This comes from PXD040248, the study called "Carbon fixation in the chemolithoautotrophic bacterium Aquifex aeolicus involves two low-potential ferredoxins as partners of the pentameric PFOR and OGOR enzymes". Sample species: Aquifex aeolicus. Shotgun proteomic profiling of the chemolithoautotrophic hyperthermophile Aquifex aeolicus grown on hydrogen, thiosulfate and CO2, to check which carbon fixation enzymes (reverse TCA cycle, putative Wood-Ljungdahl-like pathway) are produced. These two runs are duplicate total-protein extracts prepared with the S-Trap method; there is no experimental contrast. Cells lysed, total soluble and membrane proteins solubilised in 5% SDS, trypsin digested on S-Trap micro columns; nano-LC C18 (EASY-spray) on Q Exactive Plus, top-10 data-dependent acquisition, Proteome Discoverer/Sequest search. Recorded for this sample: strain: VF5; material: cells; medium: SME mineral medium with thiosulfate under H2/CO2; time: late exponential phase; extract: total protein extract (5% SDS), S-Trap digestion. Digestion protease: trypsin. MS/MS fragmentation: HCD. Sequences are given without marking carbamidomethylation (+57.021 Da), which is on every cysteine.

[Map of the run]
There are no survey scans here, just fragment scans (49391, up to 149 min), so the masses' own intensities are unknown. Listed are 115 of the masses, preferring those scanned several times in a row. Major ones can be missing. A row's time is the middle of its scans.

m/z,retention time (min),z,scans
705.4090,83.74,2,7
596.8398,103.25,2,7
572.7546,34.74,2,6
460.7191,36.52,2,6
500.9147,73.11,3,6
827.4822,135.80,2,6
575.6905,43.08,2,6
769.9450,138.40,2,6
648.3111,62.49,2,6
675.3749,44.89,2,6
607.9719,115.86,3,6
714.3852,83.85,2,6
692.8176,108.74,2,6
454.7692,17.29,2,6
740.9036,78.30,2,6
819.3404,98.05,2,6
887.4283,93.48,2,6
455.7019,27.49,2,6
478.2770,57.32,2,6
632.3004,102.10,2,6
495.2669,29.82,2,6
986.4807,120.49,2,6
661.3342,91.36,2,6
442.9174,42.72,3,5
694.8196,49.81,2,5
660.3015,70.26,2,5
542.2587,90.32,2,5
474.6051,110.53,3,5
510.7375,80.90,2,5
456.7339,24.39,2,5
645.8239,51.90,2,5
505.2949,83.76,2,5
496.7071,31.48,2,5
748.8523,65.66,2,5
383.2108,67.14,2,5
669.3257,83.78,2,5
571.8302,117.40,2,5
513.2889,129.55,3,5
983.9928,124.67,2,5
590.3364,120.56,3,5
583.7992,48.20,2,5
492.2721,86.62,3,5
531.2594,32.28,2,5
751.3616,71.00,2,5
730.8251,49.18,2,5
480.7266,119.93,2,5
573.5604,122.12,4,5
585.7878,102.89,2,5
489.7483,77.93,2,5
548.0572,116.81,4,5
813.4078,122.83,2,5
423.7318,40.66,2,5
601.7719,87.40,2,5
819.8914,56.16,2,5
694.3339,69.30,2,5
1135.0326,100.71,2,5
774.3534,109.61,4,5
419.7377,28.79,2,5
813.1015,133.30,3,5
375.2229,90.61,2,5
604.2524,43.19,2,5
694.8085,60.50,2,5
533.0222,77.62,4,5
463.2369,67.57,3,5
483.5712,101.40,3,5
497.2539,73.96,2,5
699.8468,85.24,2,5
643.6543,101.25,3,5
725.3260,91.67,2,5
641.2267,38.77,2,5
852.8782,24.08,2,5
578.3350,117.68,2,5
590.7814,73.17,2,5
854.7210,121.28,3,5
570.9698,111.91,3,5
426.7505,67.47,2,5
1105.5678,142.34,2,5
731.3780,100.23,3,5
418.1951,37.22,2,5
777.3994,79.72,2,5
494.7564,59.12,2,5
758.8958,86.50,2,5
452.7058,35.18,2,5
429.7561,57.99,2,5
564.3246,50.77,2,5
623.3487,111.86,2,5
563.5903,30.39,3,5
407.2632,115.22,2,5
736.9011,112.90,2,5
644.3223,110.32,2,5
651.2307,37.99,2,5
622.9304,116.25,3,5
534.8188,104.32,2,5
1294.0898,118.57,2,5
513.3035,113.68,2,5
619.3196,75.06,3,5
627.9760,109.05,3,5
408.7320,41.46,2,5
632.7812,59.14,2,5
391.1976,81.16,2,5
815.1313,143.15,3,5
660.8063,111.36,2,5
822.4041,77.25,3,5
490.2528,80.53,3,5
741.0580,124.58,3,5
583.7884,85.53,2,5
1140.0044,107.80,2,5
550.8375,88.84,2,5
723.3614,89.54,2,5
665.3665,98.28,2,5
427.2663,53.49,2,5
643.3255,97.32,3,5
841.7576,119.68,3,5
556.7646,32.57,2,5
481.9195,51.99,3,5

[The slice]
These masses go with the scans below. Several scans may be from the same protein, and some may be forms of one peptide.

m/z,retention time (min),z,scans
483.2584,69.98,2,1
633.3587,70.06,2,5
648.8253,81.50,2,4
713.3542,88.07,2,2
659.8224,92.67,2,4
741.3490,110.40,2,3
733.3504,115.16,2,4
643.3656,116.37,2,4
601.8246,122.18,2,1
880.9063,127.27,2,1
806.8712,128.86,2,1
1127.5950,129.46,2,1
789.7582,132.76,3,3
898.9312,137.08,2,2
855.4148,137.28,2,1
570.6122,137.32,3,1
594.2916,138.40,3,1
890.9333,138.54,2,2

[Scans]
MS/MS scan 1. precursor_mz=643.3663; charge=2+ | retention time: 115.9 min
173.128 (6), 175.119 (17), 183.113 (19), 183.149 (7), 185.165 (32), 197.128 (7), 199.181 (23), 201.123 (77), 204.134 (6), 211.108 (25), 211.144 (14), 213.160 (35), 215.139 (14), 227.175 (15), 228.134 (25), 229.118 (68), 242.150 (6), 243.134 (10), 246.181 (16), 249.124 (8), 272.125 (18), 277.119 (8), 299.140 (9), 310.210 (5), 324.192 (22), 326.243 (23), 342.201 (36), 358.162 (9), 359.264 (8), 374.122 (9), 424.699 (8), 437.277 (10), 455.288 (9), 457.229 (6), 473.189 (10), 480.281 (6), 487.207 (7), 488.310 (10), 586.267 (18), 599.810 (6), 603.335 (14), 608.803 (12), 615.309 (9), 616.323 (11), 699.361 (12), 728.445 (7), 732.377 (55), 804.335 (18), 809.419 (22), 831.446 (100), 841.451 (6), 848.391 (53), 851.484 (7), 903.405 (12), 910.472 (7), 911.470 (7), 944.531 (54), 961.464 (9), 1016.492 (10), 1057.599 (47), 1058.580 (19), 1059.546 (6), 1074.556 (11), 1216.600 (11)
Fragment annotation:
185.165 int VL-CO
199.181 int LL-CO
201.123 a2+
211.108 b2-H2O+
213.160 int VL
215.139 int EI-CO
227.175 int LL
229.118 b2+
243.134 int EI
246.181 y2+
324.192 b3-H2O+
326.243 int VLL
342.201 b3+
358.162 int DEI
359.264 y3+
374.122 int EDE
437.277 b4-H2O+
455.288 b4+
457.229 int LVED
473.189 int VEDE
487.207 int EDEI
488.310 y4+
603.335 y5+
732.377 y6+
831.446 y7+
944.531 y8+
Suggested sequence: EVLLVEDEIVK, 0.99

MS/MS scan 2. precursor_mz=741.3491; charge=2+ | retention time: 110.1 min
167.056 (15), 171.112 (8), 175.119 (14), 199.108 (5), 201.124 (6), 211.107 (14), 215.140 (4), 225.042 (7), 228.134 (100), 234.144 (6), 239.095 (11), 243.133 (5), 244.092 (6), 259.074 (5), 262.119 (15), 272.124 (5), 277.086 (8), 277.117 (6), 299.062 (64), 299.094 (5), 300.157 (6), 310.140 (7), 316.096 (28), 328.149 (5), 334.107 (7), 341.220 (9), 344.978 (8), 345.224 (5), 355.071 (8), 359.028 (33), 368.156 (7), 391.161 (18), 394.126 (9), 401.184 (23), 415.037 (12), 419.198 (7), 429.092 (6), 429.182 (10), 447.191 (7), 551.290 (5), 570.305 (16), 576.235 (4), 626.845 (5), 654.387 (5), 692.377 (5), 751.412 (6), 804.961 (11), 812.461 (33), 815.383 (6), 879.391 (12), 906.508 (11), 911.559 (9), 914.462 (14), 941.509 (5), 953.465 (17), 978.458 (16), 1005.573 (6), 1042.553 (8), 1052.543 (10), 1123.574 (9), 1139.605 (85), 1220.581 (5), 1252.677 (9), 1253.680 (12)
Fragment annotation:
175.119 y1+
262.119 b2+
391.161 b3+
879.391 y7+
914.462 y8-CH4SO+
978.458 y8+
1220.581 y10+
Suggested sequence: FNEIVDEEIAM(ox)R, 0.70; else none of these, 0.30

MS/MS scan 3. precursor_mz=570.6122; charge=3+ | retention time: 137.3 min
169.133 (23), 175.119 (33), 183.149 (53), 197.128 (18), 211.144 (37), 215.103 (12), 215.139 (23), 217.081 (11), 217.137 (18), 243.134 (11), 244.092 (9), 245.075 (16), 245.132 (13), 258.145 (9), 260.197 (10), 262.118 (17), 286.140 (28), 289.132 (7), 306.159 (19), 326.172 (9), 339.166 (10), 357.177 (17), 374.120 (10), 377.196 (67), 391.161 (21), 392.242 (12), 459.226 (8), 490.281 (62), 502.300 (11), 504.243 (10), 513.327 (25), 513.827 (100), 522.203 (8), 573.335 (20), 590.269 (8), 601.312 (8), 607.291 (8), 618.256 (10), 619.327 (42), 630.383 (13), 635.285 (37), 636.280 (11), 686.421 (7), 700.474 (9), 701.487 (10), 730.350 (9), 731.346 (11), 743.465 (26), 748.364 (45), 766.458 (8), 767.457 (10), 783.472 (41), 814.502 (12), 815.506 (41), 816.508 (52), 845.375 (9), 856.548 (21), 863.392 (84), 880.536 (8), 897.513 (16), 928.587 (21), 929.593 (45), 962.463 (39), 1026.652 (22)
Fragment annotation:
175.119 y1+
217.137 a2+
245.132 b2+
289.132 y2-NH3+
306.159 y2+
339.166 int NEI-H2O
357.177 int NEI
374.120 int DEE
377.196 y3+
391.161 int FNE
490.281 y4+
504.243 int FNEI
522.203 int MFNE
601.312 y5-H2O+
607.291 a5+
618.256 b5-NH3+
619.327 y5+
635.285 b5+
731.346 b6-NH3+
748.364 b6+
845.375 y7-H2O+
863.392 y7+
962.463 b8+
Suggested sequence: LMFNEIVDEEIAMR, 0.99

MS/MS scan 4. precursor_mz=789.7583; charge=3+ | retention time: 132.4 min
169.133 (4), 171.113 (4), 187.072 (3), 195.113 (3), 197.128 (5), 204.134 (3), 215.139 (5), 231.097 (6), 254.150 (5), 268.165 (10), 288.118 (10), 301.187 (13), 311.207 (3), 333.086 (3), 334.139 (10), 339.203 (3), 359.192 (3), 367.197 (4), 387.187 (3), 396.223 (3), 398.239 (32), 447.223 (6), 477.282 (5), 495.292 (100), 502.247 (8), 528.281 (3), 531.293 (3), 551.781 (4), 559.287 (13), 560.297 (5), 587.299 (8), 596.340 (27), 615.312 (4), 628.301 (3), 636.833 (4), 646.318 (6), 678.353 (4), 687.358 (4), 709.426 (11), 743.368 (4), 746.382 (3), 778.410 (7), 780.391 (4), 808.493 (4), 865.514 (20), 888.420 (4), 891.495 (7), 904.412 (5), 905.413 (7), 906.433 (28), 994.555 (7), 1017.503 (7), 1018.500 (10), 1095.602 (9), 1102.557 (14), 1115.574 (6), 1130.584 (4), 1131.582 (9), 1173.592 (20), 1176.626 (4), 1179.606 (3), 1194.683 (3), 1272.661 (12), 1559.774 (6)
Fragment annotation:
169.133 int PV-CO
171.113 b2+
187.072 int EG
195.113 int PP
197.128 int PV
204.134 y2+
215.139 int LT
231.097 int TE
268.165 b3+
288.118 int TEG
301.187 y3+
311.207 a4+
339.203 b4+
387.187 int VTEG
396.223 b5+
398.239 y4+
495.292 y5+
528.281 int PYPVA
531.293 a6+
559.287 b6+
596.340 y6+
646.318 b7+
709.426 y7+
743.368 b8+
808.493 y8+
865.514 y9+
888.420 b9-H2O+
906.433 b9+
994.555 y10+
1095.602 y11+
1102.557 b11+
1173.592 b12+
1194.683 y12+
1272.661 b13+
1559.774 b16+
Suggested sequence: LGPAGYSPYPVAVTEGVLTPPPGK, 0.99

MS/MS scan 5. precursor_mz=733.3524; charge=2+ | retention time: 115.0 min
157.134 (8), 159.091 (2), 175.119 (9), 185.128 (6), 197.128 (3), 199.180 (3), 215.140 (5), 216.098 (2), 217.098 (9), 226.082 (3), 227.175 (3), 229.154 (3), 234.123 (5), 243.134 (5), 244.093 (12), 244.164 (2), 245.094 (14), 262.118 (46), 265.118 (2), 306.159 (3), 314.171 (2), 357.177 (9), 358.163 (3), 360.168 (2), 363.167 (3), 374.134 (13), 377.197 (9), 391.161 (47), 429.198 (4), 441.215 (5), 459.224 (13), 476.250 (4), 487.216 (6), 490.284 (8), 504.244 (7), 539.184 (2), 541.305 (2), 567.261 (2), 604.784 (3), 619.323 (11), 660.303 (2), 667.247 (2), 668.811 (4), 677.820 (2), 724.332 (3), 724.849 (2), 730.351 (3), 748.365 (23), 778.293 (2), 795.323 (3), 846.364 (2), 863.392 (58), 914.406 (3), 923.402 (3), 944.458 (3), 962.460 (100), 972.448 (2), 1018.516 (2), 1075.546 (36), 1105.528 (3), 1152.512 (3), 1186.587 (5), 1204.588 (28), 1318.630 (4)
Compared with scan 3, this peptide measures about 244.12 Da lighter. Shared peaks include that scan's y1+, y2+, y3+, y4+, y5+ and y7+. Shifted by that mass: that scan's b5+ to 391.161 (b3+ here), b6+ to 504.244 (b4+ here).
Fragment annotation:
157.134 int IA-CO
175.119 y1+
185.128 int IA
215.140 int EI-CO
216.098 int NE-CO
226.082 int NE-H2O
234.123 a2+
243.134 int EI
244.093 int NE
245.094 b2-NH3+
262.118 b2+
306.159 y2+
314.171 int EIA
357.177 int NEI
360.168 y3-NH3+
363.167 a3+
374.134 b3-NH3+
377.197 y3+
391.161 b3+
476.250 a4+
487.216 b4-NH3+
490.284 y4+
504.244 b4+
619.323 y5+
730.351 y6-H2O+
748.365 y6+
846.364 y7-NH3+
863.392 y7+
944.458 y8-H2O+
962.460 y8+
1075.546 y9+
1186.587 y10-H2O+
1204.588 y10+
1318.630 y11+
Suggested sequence: FNEIVDEEIAMR, 0.99

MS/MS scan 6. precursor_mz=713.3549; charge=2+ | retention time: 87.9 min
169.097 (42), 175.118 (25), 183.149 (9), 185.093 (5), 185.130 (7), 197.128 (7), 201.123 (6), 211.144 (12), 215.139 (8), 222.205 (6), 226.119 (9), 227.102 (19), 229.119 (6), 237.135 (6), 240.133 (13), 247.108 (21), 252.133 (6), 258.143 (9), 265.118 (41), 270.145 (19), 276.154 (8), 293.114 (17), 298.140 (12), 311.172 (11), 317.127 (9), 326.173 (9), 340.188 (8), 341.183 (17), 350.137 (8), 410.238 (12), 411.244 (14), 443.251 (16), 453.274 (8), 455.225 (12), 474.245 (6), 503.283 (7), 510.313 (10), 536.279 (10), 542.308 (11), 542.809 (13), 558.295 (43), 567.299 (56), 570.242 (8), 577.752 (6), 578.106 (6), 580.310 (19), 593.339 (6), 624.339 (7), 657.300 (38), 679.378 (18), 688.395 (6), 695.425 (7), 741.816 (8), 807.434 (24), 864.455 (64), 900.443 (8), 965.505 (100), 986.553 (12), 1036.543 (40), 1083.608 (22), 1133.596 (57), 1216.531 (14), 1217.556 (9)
Fragment annotation:
169.097 int PA
175.118 y1+
252.133 int PAT-H2O
265.118 a2+
270.145 int PAT
293.114 b2+
455.225 int PATGGA
474.245 y9-H2O++
558.295 y11-H2O++
567.299 y11++
580.310 y4+
679.378 y5+
807.434 y7+
864.455 y8+
965.505 y9+
1036.543 y10+
1133.596 y11+
Suggested sequence: EYPATGGAVYLER, 0.99

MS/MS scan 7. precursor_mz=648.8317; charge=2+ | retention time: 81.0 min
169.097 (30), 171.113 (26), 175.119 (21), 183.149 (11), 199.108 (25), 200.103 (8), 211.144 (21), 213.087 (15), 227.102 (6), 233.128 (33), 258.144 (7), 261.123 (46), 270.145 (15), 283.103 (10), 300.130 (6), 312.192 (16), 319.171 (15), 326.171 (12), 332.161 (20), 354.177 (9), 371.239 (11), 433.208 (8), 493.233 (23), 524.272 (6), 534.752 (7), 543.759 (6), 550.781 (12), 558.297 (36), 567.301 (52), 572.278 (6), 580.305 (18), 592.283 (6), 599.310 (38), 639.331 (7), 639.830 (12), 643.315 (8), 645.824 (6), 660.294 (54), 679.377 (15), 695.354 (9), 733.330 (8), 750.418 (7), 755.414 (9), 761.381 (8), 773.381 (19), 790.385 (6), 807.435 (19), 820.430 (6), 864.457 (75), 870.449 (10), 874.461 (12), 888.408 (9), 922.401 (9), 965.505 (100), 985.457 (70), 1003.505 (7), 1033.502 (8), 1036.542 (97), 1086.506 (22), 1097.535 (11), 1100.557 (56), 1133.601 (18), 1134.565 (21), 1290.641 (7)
Compared with scan 6, this peptide measures about 129.05 Da lighter. Shared peaks include that scan's y4+, y5+, y7+, y8+, y9+, y10+, y11+ and y11++.
Fragment annotation:
169.097 int PA
171.113 int AV
175.119 y1+
233.128 a2+
261.123 b2+
270.145 int PAT
332.161 b3+
433.208 b4+
558.297 y11-H2O++
567.301 y11++
580.305 y4+
639.830 parent-H2O++
679.377 y5+
750.418 y6+
807.435 y7+
864.457 y8+
965.505 y9+
1036.542 y10+
1133.601 y11+
Suggested sequence: YPATGGAVYLER, 0.99

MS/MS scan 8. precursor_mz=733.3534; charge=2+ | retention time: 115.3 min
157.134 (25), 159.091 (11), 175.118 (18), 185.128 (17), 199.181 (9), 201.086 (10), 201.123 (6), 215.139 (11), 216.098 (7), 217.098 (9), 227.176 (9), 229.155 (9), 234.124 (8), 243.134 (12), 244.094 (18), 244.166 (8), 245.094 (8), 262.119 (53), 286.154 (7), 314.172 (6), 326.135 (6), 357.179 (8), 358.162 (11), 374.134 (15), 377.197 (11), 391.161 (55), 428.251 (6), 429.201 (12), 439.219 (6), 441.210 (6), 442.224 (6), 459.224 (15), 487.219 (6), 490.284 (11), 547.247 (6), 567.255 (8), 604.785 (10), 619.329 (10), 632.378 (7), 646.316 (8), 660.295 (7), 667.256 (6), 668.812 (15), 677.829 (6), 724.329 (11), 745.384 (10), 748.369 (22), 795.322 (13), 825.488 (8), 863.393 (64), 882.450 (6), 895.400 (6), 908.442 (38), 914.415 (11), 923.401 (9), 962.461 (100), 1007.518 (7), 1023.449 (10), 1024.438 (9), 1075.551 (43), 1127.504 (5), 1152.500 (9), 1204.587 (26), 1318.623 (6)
The same precursor as scan 5 and at about the same time. Recurring here: that scan's y4+, y5+, y6+, y7+, y8+, y9+, y10+ and y11+.
Fragment annotation:
157.134 int IA-CO
175.118 y1+
185.128 int IA
215.139 int EI-CO
216.098 int NE-CO
234.124 a2+
243.134 int EI
244.094 int NE
245.094 b2-NH3+
262.119 b2+
314.172 int EIA
357.179 int NEI
374.134 b3-NH3+
377.197 y3+
391.161 b3+
487.219 b4-NH3+
490.284 y4+
619.329 y5+
748.369 y6+
863.393 y7+
962.461 y8+
1075.551 y9+
1204.587 y10+
1318.623 y11+
Suggested sequence: FNEIVDEEIAMR, 0.99

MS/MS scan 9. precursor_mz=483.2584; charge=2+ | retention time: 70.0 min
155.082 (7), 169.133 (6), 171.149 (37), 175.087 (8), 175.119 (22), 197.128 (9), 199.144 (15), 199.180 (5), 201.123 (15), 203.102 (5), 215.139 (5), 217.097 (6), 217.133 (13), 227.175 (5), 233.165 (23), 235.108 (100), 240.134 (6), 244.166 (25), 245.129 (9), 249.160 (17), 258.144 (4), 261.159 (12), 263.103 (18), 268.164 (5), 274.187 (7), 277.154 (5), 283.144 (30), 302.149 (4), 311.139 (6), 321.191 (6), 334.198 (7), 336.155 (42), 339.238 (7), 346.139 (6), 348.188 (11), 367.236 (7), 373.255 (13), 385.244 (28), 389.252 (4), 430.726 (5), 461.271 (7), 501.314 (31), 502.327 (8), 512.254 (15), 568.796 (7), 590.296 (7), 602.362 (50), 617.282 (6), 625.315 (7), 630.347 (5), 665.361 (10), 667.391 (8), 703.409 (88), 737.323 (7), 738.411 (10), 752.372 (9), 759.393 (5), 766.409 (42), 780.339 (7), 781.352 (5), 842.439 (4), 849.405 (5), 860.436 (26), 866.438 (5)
Fragment annotation:
171.149 int VV-CO
175.119 y1+
199.144 int VV
203.102 int TT
235.108 a2+
263.103 b2+
274.187 y2+
336.155 a3+
346.139 b3-H2O+
373.255 y3+
501.314 y4+
602.362 y5+
703.409 y6+
Suggested sequence: DFTTQVVR, 0.99

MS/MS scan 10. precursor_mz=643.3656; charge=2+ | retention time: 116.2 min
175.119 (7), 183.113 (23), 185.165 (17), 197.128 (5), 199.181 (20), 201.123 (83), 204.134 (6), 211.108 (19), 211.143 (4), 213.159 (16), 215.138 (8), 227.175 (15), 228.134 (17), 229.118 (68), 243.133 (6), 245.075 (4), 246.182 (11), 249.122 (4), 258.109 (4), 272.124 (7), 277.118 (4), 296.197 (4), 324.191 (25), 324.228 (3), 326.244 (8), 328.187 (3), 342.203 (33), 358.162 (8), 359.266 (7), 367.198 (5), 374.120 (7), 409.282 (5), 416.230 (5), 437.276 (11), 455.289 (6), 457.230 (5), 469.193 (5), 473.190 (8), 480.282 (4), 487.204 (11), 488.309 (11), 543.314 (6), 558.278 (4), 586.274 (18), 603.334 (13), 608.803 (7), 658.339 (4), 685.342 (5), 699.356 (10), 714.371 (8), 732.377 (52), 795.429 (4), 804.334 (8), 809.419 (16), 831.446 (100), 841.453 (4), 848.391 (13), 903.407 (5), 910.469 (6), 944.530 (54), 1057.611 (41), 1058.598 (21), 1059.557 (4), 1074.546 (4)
The same precursor as scan 1 and at about the same time. The peaks in common include that scan's b4+, y2+, y3+, y4+, y5+, y6+, y7+ and y8+.
Fragment annotation:
185.165 int VL-CO
199.181 int LL-CO
201.123 a2+
211.108 b2-H2O+
213.159 int VL
215.138 int EI-CO
227.175 int LL
229.118 b2+
243.133 int EI
245.075 int ED
246.182 y2+
324.191 b3-H2O+
326.244 int VLL
342.203 b3+
358.162 int DEI
359.266 y3+
374.120 int EDE
416.230 y7++
437.276 b4-H2O+
455.289 b4+
457.230 int LVED
473.190 int VEDE
487.204 int EDEI
488.309 y4+
603.334 y5+
714.371 y6-H2O+
732.377 y6+
831.446 y7+
944.530 y8+
1057.611 y9+
Suggested sequence: EVLLVEDEIVK, 0.99

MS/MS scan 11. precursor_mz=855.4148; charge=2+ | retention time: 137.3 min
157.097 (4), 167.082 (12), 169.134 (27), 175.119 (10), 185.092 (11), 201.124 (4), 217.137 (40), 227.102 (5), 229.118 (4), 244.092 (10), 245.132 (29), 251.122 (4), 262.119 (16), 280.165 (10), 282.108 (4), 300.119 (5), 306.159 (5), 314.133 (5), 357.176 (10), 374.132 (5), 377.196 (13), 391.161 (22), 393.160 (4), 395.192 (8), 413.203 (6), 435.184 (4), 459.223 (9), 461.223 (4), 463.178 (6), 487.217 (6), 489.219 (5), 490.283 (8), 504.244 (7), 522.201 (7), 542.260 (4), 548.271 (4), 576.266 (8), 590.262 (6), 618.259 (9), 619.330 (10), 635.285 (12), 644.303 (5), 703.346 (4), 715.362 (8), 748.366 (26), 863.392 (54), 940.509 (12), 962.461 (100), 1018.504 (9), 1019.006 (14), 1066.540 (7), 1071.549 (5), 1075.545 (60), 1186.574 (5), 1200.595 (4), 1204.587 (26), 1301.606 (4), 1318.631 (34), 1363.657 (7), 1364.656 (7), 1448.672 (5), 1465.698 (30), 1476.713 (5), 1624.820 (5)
Same neutral mass as scan 3, at another charge and at about the same time. Shared peaks include scan 3's b5+, b6+, b8+, y1+, y2+, y3+, y4+ and y7+.
Fragment annotation:
175.119 y1+
217.137 a2+
244.092 int NE
245.132 b2+
262.119 int FN
306.159 y2+
357.176 int NEI
377.196 y3+
391.161 int FNE
393.160 int MFN
489.219 b4-NH3+
490.283 y4+
504.244 int FNEI
522.201 int MFNE
618.259 b5-NH3+
635.285 b5+
748.366 b6+
863.392 y7+
962.461 b8+
1075.545 y9+
1186.574 y10-H2O+
1204.587 y10+
1301.606 y11-NH3+
1318.631 y11+
1448.672 y12-NH3+
1465.698 y12+
Suggested sequence: LMFNEIVDEEIAMR, 0.99

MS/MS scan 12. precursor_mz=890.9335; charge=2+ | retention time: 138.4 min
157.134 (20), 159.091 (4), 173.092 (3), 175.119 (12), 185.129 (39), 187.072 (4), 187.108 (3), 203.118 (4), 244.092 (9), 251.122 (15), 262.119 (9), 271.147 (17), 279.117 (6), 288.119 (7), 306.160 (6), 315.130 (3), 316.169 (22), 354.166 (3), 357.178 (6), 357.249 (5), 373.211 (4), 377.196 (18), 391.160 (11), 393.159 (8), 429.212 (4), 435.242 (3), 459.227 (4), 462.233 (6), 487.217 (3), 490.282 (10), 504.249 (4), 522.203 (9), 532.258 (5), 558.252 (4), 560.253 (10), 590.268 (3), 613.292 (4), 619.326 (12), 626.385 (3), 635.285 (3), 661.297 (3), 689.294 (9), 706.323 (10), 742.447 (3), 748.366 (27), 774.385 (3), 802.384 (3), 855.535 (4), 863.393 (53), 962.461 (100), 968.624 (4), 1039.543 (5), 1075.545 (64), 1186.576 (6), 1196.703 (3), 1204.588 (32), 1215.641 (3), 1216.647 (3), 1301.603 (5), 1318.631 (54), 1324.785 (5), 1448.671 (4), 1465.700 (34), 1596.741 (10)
Relative to scan 11, this peptide measures about 71.04 Da heavier. The peaks in common include scan 11's y2+, y3+, y4+, y7+, y9+, y10+, y11+ and y12+. Moved by the same mass: scan 11's b2+ to 316.169 (b3+ here), b5+ to 706.323 (b6+ here).
Fragment annotation:
157.134 a2+
175.119 y1+
185.129 b2+
244.092 int NE
251.122 int MF-CO
262.119 int FN
279.117 int MF
306.160 y2+
316.169 b3+
357.178 int NEI
377.196 y3+
391.160 int FNE
393.159 int MFN
490.282 y4+
504.249 int FNEI
522.203 int MFNE
560.253 b5-NH3+
619.326 y5+
689.294 b6-NH3+
706.323 b6+
748.366 y6+
802.384 b7-NH3+
863.393 y7+
962.461 y8+
1075.545 y9+
1186.576 y10-H2O+
1204.588 y10+
1301.603 y11-NH3+
1318.631 y11+
1448.671 y12-NH3+
1465.700 y12+
1596.741 y13+
Suggested sequence: ALMFNEIVDEEIAMR, 0.99

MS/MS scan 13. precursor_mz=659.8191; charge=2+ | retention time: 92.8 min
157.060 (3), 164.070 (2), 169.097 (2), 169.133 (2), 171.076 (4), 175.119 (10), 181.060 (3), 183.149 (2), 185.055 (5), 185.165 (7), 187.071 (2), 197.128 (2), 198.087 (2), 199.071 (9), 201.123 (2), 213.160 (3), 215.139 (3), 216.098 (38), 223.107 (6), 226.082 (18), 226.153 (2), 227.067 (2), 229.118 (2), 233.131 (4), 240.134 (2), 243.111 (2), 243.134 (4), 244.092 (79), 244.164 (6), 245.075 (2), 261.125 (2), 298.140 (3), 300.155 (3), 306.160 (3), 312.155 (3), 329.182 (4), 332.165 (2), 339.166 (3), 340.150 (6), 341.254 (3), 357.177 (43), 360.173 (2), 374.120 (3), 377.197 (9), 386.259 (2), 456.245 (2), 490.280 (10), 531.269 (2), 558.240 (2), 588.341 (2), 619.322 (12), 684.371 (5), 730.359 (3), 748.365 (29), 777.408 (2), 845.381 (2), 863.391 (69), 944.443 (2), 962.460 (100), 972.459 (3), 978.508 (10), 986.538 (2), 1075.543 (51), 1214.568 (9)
Compared with scan 5, this peptide measures about 147.07 Da lighter. Shared peaks include scan 5's y2+, y3+, y4+, y5+, y6+, y7+, y8+ and y9+. Moved by the same mass: that scan's b3+ to 244.092 (b2+ here), b4+ to 357.177 (b3+ here).
Fragment annotation:
175.119 y1+
185.165 int IV-CO
213.160 int IV
215.139 int EI-CO
216.098 a2+
226.082 b2-H2O+
227.067 b2-NH3+
243.134 int EI
244.092 b2+
245.075 int DE
306.160 y2+
329.182 a3+
339.166 b3-H2O+
340.150 b3-NH3+
357.177 b3+
360.173 y3-NH3+
374.120 int DEE
377.197 y3+
456.245 b4+
490.280 y4+
619.322 y5+
730.359 y6-H2O+
748.365 y6+
845.381 y7-H2O+
863.391 y7+
944.443 y8-H2O+
962.460 y8+
1075.543 y9+
Suggested sequence: NEIVDEEIAMR, 0.99

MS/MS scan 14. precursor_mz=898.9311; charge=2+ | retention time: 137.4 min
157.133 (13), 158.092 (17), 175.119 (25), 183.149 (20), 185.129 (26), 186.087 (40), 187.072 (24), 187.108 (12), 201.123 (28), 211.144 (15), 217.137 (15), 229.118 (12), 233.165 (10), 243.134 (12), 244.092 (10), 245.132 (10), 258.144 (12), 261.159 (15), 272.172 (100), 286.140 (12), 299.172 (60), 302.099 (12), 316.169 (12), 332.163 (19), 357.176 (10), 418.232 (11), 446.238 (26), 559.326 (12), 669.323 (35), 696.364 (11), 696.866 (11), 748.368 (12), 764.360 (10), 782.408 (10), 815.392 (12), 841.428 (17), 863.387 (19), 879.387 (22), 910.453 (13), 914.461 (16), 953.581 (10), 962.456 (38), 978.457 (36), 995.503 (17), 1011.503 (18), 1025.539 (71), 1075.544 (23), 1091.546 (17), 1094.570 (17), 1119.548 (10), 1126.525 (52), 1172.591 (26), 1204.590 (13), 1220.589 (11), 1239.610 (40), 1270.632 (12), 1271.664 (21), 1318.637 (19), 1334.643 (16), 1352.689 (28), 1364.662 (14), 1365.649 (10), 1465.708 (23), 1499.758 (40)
Against scan 12, this peptide measures about 16.00 Da heavier. The peaks in common include scan 12's y1+, y6+, y7+, y8+, y9+, y10+, y11+ and y12+. Shifted by that mass: that scan's b3+ to 332.163.
Fragment annotation:
157.133 a2+
158.092 y1-NH3+
175.119 y1+
185.129 b2+
332.163 b3+
748.368 y6+
863.387 y7+
962.456 y8+
1075.544 y9+
1204.590 y10+
1318.637 y11+
1465.708 y12+
Suggested sequence: ALM(ox)FNEIVDEEIAMR, 0.95
Probable second peptide in the scan: NAIFLIDTYDTIEAAK, 2+, precursor 899.47. Ions: b2+ 186.087, b3+ 299.172, y4+ 418.232, b4+ 446.238, b5+ 559.326, y8+ 910.453, y9+ 1011.503, y10+ 1126.525, y11+ 1239.610, y12+ 1352.689, y13+ 1499.758

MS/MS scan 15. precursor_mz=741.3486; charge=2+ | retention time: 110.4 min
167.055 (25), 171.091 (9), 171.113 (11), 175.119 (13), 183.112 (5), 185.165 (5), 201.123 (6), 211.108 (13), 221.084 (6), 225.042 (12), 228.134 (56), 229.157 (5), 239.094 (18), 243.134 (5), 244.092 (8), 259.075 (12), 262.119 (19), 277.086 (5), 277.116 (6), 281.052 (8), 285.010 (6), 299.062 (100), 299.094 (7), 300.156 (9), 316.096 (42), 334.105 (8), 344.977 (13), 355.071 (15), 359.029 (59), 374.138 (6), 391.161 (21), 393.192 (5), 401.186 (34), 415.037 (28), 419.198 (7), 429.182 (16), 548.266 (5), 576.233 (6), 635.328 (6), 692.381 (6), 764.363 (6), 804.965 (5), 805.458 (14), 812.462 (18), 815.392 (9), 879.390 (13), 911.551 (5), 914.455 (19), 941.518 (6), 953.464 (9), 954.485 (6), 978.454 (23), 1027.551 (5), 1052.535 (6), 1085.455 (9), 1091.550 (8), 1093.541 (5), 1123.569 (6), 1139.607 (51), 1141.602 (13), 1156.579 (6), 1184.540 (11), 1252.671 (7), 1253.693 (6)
Relative to scan 8, this peptide measures about 15.99 Da heavier. Shared peaks include scan 8's b2+, b3+ and y1+. Moved by the same mass: scan 8's y3+ to 393.192, y5+ to 635.328, y6+ to 764.363, y7+ to 879.390, y8+ to 978.454.
Fragment annotation:
175.119 y1+
262.119 b2+
374.138 b3-NH3+
391.161 b3+
393.192 y3+
635.328 y5+
764.363 y6+
815.392 y7-CH4SO+
879.390 y7+
914.455 y8-CH4SO+
978.454 y8+
1091.550 y9+
Suggested sequence: FNEIVDEEIAM(ox)R, 0.90

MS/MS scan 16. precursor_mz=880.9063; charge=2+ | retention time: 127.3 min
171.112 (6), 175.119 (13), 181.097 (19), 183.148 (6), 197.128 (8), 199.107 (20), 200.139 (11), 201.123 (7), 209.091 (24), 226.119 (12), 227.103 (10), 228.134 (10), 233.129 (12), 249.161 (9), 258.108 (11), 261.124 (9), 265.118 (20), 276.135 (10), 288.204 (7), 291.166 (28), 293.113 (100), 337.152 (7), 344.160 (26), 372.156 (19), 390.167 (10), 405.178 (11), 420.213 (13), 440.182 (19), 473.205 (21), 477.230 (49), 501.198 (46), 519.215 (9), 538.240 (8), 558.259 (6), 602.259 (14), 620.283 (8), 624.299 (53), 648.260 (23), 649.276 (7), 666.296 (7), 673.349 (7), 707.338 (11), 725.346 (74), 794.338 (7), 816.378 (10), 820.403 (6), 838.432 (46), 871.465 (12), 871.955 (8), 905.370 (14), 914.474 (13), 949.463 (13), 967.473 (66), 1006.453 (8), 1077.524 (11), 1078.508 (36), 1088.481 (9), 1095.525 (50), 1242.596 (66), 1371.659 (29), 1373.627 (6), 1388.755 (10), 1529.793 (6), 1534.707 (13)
Fragment annotation:
199.107 a2+
209.091 b2-H2O+
227.103 b2+
233.129 int PY-CO
258.108 int QE
261.124 int PY
265.118 int YE-CO
276.135 int FQ
291.166 y3+
293.113 int YE
372.156 b3-H2O+
390.167 b3+
405.178 int EFQ
420.213 y4+
440.182 int YEF
477.230 y5+
501.198 b4-H2O+
519.215 b4+
624.299 y6+
648.260 b5-H2O+
707.338 y7-H2O+
725.346 y7+
794.338 b6+
816.378 y14++
838.432 y8+
905.370 b7-H2O+
949.463 y9-H2O+
967.473 y9+
1077.524 y10-H2O+
1078.508 y10-NH3+
1095.525 y10+
1242.596 y11+
1534.707 y13+
Suggested sequence: EPYEFQELTFGEGSK, 0.99

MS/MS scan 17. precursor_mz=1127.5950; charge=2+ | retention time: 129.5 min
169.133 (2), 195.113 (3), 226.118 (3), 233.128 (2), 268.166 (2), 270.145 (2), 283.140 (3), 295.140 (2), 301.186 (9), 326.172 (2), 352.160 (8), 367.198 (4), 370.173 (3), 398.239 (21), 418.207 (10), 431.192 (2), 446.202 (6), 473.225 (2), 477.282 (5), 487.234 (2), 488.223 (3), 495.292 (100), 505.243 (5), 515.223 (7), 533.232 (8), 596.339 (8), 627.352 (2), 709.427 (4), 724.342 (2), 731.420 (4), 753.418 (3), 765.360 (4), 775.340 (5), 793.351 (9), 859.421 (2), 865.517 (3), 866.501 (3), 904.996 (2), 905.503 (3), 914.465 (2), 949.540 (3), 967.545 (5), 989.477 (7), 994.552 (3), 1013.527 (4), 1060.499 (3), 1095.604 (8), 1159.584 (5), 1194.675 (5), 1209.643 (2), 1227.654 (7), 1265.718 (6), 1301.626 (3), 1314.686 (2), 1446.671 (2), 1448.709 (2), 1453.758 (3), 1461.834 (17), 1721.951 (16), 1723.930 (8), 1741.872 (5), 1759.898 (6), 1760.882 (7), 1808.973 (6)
Against scan 4, this peptide measures about 113.08 Da lighter. Recurring here: that scan's y4+, y5+, y6+, y7+, y9+, y10+, y11+ and y12+. Moved by the same mass: that scan's b4+ to 226.118 (b3+ here), b5+ to 283.140 (b4+ here), b6+ to 446.202 (b5+ here), b7+ to 533.232 (b6+ here), b9+ to 793.351 (b8+ here).
Fragment annotation:
195.113 int PP
226.118 b3+
268.166 int PVA
283.140 b4+
301.186 y3+
398.239 y4+
418.207 a5+
446.202 b5+
495.292 y5+
505.243 a6+
515.223 b6-H2O+
533.232 b6+
596.339 y6+
627.352 int PYPVAV
709.427 y7+
731.420 y15++
765.360 a8+
775.340 b8-H2O+
793.351 b8+
865.517 y9+
904.996 y18++
905.503 y18++ iso1
989.477 b10+
994.552 y10+
1060.499 b11+
1095.604 y11+
1159.584 b12+
1194.675 y12+
1265.718 y13+
1446.671 b15+
1461.834 y15+
1721.951 y17+
1741.872 b18-H2O+
1759.898 b18+
1808.973 y18+
Suggested sequence: GPAGYSPYPVAVTEGVLTPPPGK, 0.99

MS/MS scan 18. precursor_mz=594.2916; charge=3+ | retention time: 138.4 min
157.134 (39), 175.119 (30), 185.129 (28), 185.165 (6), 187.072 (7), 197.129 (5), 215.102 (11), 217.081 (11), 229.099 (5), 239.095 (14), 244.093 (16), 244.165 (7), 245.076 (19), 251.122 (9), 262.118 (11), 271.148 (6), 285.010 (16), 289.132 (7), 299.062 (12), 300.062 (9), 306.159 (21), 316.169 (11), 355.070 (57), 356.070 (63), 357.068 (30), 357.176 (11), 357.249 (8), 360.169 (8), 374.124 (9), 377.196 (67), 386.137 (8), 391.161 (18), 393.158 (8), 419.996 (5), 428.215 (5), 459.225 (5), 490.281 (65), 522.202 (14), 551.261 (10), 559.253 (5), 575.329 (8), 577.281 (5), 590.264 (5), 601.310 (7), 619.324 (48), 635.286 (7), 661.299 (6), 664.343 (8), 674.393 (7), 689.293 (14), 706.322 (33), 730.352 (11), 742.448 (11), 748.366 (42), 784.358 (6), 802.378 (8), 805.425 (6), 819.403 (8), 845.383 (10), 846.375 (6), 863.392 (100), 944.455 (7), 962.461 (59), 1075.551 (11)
The same neutral mass as scan 12, in a different charge state and at about the same time. Recurring here: that scan's y2+, y3+, y4+, y5+, y6+, y7+, y8+ and y9+.
Fragment annotation:
157.134 a2+
175.119 y1+
185.129 b2+
215.102 int VD
217.081 int DE-CO
244.093 int NE
245.076 int DE
262.118 int FN
289.132 y2-NH3+
306.159 y2+
316.169 b3+
357.176 int NEI
360.169 y3-NH3+
377.196 y3+
391.161 int FNE
393.158 int MFN
490.281 y4+
522.202 int MFNE
577.281 b5+
601.310 y5-H2O+
619.324 y5+
689.293 b6-NH3+
706.322 b6+
730.352 y6-H2O+
748.366 y6+
802.378 b7-NH3+
819.403 b7+
845.383 y7-H2O+
863.392 y7+
944.455 y8-H2O+
962.461 y8+
1075.551 y9+
Suggested sequence: ALMFNEIVDEEIAMR, 0.99

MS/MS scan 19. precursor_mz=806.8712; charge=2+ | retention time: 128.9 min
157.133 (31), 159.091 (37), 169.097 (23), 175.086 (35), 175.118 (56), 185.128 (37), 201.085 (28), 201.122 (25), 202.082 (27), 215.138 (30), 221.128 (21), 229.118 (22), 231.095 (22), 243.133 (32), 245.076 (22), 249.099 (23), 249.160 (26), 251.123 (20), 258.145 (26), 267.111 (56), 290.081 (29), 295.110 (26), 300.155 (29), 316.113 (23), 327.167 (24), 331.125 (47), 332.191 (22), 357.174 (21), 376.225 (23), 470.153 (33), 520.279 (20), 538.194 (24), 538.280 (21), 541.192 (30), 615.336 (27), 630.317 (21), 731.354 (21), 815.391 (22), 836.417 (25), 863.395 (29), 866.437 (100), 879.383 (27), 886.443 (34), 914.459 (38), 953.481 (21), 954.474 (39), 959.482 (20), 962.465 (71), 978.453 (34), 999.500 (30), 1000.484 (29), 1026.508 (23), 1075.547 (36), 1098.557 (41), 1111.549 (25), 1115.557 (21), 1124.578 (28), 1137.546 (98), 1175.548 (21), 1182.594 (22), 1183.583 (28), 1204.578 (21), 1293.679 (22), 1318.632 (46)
Against scan 14, the neutral mass is about 184.12 Da lighter. Shared peaks include scan 14's y1+, y7+, y8+, y9+, y10+ and y11+.
Fragment annotation:
175.118 y1+
267.111 a2+
295.110 b2+
538.194 b4+
538.280 y9++
731.354 y6-NH3+
863.395 y7+
962.465 y8+
1075.547 y9+
1204.578 y10+
1318.632 y11+
Suggested sequence: M(ox)FNEIVDEEIAMR, 0.99

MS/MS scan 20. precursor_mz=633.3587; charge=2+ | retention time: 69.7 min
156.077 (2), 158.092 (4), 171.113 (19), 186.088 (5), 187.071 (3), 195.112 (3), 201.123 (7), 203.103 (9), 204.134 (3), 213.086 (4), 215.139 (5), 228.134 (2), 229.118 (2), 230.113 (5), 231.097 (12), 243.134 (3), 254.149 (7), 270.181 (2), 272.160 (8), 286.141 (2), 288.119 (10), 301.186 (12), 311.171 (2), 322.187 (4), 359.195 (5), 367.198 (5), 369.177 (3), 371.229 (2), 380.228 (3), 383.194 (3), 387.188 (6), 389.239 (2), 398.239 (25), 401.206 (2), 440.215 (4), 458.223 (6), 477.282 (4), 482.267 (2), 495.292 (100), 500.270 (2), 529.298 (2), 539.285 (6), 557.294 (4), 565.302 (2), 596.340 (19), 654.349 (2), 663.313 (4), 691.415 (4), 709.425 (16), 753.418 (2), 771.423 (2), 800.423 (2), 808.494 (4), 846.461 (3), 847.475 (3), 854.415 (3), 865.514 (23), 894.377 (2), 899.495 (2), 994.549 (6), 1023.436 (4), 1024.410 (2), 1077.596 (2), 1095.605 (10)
Relative to scan 17, the neutral mass is about 988.47 Da lighter. Shared peaks include that scan's y3+, y4+, y5+, y6+, y7+, y9+, y10+ and y11+. Shifted by that mass: that scan's b12+ to 171.113 (b2+ here), b18+ to 771.423 (b8+ here).
Fragment annotation:
171.113 b2+
187.071 int EG
195.112 int PP
201.123 int VT
203.103 int TE-CO
204.134 y2+
213.086 int TE-H2O
215.139 int LT
231.097 int TE
254.149 b3-H2O+
270.181 int GVL
272.160 b3+
286.141 int EGV
288.119 int TEG
301.186 y3+
371.229 int GVLT
380.228 y4-H2O+
383.194 b4-H2O+
387.188 int VTEG
398.239 y4+
401.206 b4+
440.215 b5-H2O+
458.223 b5+
495.292 y5+
529.298 a6+
539.285 b6-H2O+
557.294 b6+
596.340 y6+
691.415 y7-H2O+
709.425 y7+
753.418 b8-H2O+
771.423 b8+
808.494 y8+
865.514 y9+
994.549 y10+
1077.596 y11-H2O+
1095.605 y11+
Suggested sequence: AVTEGVLTPPPGK, 0.99

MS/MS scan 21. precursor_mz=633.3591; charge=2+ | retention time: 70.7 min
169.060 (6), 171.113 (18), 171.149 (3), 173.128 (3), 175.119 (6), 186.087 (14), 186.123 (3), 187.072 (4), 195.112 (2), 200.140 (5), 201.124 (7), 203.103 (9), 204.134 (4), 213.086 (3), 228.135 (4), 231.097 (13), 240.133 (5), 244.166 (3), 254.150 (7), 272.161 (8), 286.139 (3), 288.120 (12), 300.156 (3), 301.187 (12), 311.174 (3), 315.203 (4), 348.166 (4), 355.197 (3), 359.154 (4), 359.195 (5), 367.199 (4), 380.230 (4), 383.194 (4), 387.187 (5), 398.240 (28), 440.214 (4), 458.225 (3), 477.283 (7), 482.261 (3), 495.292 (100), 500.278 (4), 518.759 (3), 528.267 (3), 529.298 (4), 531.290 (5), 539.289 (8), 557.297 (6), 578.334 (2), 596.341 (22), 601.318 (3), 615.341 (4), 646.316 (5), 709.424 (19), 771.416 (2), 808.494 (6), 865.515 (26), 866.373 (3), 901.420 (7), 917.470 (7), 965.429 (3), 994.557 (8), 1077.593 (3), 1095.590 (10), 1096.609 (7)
Same precursor as scan 20. Shared peaks include that scan's y3+, y4+, y5+, y6+, y7+, y8+, y9+ and y10+.
Fragment annotation:
169.060 int EG-H2O
171.113 b2+
173.128 int VT-CO
186.123 y2-H2O+
187.072 int EG
195.112 int PP
201.124 int VT
203.103 int TE-CO
204.134 y2+
213.086 int TE-H2O
231.097 int TE
244.166 a3+
254.150 b3-H2O+
272.161 b3+
286.139 int EGV
288.120 int TEG
301.187 y3+
380.230 y4-H2O+
383.194 b4-H2O+
387.187 int VTEG
398.240 y4+
440.214 b5-H2O+
458.225 b5+
495.292 y5+
529.298 a6+
557.297 b6+
578.334 y6-H2O+
596.341 y6+
709.424 y7+
808.494 y8+
865.515 y9+
994.557 y10+
1077.593 y11-H2O+
Suggested sequence: AVTEGVLTPPPGK, 0.99

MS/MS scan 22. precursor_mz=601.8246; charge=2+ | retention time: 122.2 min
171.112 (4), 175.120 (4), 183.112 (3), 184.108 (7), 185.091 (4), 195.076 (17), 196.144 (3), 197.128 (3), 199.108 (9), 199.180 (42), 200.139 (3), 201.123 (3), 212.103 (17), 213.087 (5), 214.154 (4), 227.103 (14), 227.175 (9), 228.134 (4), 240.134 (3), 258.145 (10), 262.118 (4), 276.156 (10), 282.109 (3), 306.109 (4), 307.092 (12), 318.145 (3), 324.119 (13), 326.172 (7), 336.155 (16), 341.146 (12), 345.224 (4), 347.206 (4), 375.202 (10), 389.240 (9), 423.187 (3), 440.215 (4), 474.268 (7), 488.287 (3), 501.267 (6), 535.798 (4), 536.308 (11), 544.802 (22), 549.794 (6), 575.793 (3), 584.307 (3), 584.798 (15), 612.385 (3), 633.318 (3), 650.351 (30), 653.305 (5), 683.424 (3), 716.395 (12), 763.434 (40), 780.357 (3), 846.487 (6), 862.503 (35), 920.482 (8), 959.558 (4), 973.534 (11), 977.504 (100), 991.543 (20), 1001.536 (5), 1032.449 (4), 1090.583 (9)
Fragment annotation:
184.108 a2+
195.076 b2-NH3+
199.108 int PE-CO
200.139 int LN-CO
212.103 b2+
227.103 int PE
228.134 int LN
258.145 y2-H2O+
262.118 int NF
276.156 y2+
324.119 b3-NH3+
326.172 int PEV
341.146 b3+
375.202 int LNF
389.240 y3+
423.187 b4-NH3+
440.215 b4+
474.268 int VLNF
488.287 int LNFL
535.798 y9-H2O++
536.308 y4+
544.802 y9++
633.318 y5-NH3+
650.351 y5+
763.434 y6+
862.503 y7+
973.534 y8-H2O+
991.543 y8+
Suggested sequence: NPEVLNFLEK, 0.99

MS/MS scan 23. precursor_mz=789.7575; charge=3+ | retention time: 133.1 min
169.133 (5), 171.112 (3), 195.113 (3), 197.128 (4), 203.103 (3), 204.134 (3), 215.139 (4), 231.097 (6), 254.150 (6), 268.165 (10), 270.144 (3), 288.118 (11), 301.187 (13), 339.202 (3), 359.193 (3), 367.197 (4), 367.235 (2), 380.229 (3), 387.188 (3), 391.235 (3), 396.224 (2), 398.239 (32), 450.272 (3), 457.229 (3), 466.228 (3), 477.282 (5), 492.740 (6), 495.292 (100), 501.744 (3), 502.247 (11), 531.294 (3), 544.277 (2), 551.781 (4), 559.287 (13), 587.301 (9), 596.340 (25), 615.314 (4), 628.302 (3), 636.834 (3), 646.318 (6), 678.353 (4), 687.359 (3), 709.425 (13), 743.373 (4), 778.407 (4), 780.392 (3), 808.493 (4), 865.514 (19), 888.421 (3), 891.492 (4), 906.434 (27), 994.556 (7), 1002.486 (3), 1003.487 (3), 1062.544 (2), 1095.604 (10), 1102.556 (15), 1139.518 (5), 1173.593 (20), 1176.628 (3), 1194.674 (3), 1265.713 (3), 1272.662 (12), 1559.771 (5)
The same precursor as scan 4. Recurring here: scan 4's y5+, y6+, y7+, y8+, y9+, y10+, y11+ and y12+.
Fragment annotation:
169.133 int PV-CO
171.112 b2+
195.113 int PP
197.128 int PV
203.103 int TE-CO
204.134 y2+
215.139 int LT
231.097 int TE
268.165 b3+
288.118 int TEG
301.187 y3+
339.202 b4+
367.235 int PVAV
380.229 y4-H2O+
387.188 int VTEG
396.224 b5+
398.239 y4+
495.292 y5+
531.294 a6+
559.287 b6+
596.340 y6+
628.302 b7-H2O+
646.318 b7+
709.425 y7+
743.373 b8+
808.493 y8+
865.514 y9+
888.421 b9-H2O+
906.434 b9+
994.556 y10+
1003.487 b10+
1095.604 y11+
1102.556 b11+
1173.593 b12+
1194.674 y12+
1265.713 y13+
1272.662 b13+
1559.771 b16+
Suggested sequence: LGPAGYSPYPVAVTEGVLTPPPGK, 0.99

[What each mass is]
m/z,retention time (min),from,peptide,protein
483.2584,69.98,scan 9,DFTTQVVR,hisZ
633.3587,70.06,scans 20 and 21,AVTEGVLTPPPGK,Carbon monoxide dehydrogenase (O67252)
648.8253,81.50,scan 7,YPATGGAVYLER,hisZ
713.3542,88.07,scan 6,EYPATGGAVYLER,hisZ
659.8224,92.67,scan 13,NEIVDEEIAMR,Carbon monoxide dehydrogenase (O67252)
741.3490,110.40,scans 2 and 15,FNEIVDEEIAM(ox)R,Carbon monoxide dehydrogenase (O67252)
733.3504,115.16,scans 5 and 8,FNEIVDEEIAMR,Carbon monoxide dehydrogenase (O67252)
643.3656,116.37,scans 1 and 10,EVLLVEDEIVK,hisZ
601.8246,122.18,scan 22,NPEVLNFLEK,hisZ
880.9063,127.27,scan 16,EPYEFQELTFGEGSK,hisZ
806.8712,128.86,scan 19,M(ox)FNEIVDEEIAMR,Carbon monoxide dehydrogenase (O67252)
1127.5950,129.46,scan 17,GPAGYSPYPVAVTEGVLTPPPGK,Carbon monoxide dehydrogenase (O67252)
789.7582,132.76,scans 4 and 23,LGPAGYSPYPVAVTEGVLTPPPGK,Carbon monoxide dehydrogenase (O67252)
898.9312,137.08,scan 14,ALM(ox)FNEIVDEEIAMR,Carbon monoxide dehydrogenase (O67252)
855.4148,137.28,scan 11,LMFNEIVDEEIAMR,Carbon monoxide dehydrogenase (O67252)
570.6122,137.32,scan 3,LMFNEIVDEEIAMR,Carbon monoxide dehydrogenase (O67252)
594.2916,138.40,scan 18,ALMFNEIVDEEIAMR,Carbon monoxide dehydrogenase (O67252)
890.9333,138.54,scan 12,ALMFNEIVDEEIAMR,Carbon monoxide dehydrogenase (O67252)

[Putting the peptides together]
- Scans 1, 6, 7, 9, 10, 16 and 22: 6 peptides of ATP phosphoribosyltransferase regulatory subunit (hisZ, O67223). These scans cover residues 45-59, 78-85, 199-208, 277-289 and 352-362 of its 383 residues.
- Scans 3, 4, 5, 8, 11, 12, 13, 14, 15, 17, 18, 19, 20, 21 and 23: 8 peptides of Carbon monoxide dehydrogenase (aq_1192, O67252). These scans cover residues 4-42 of its 189 residues. Scan 2 may belong here too.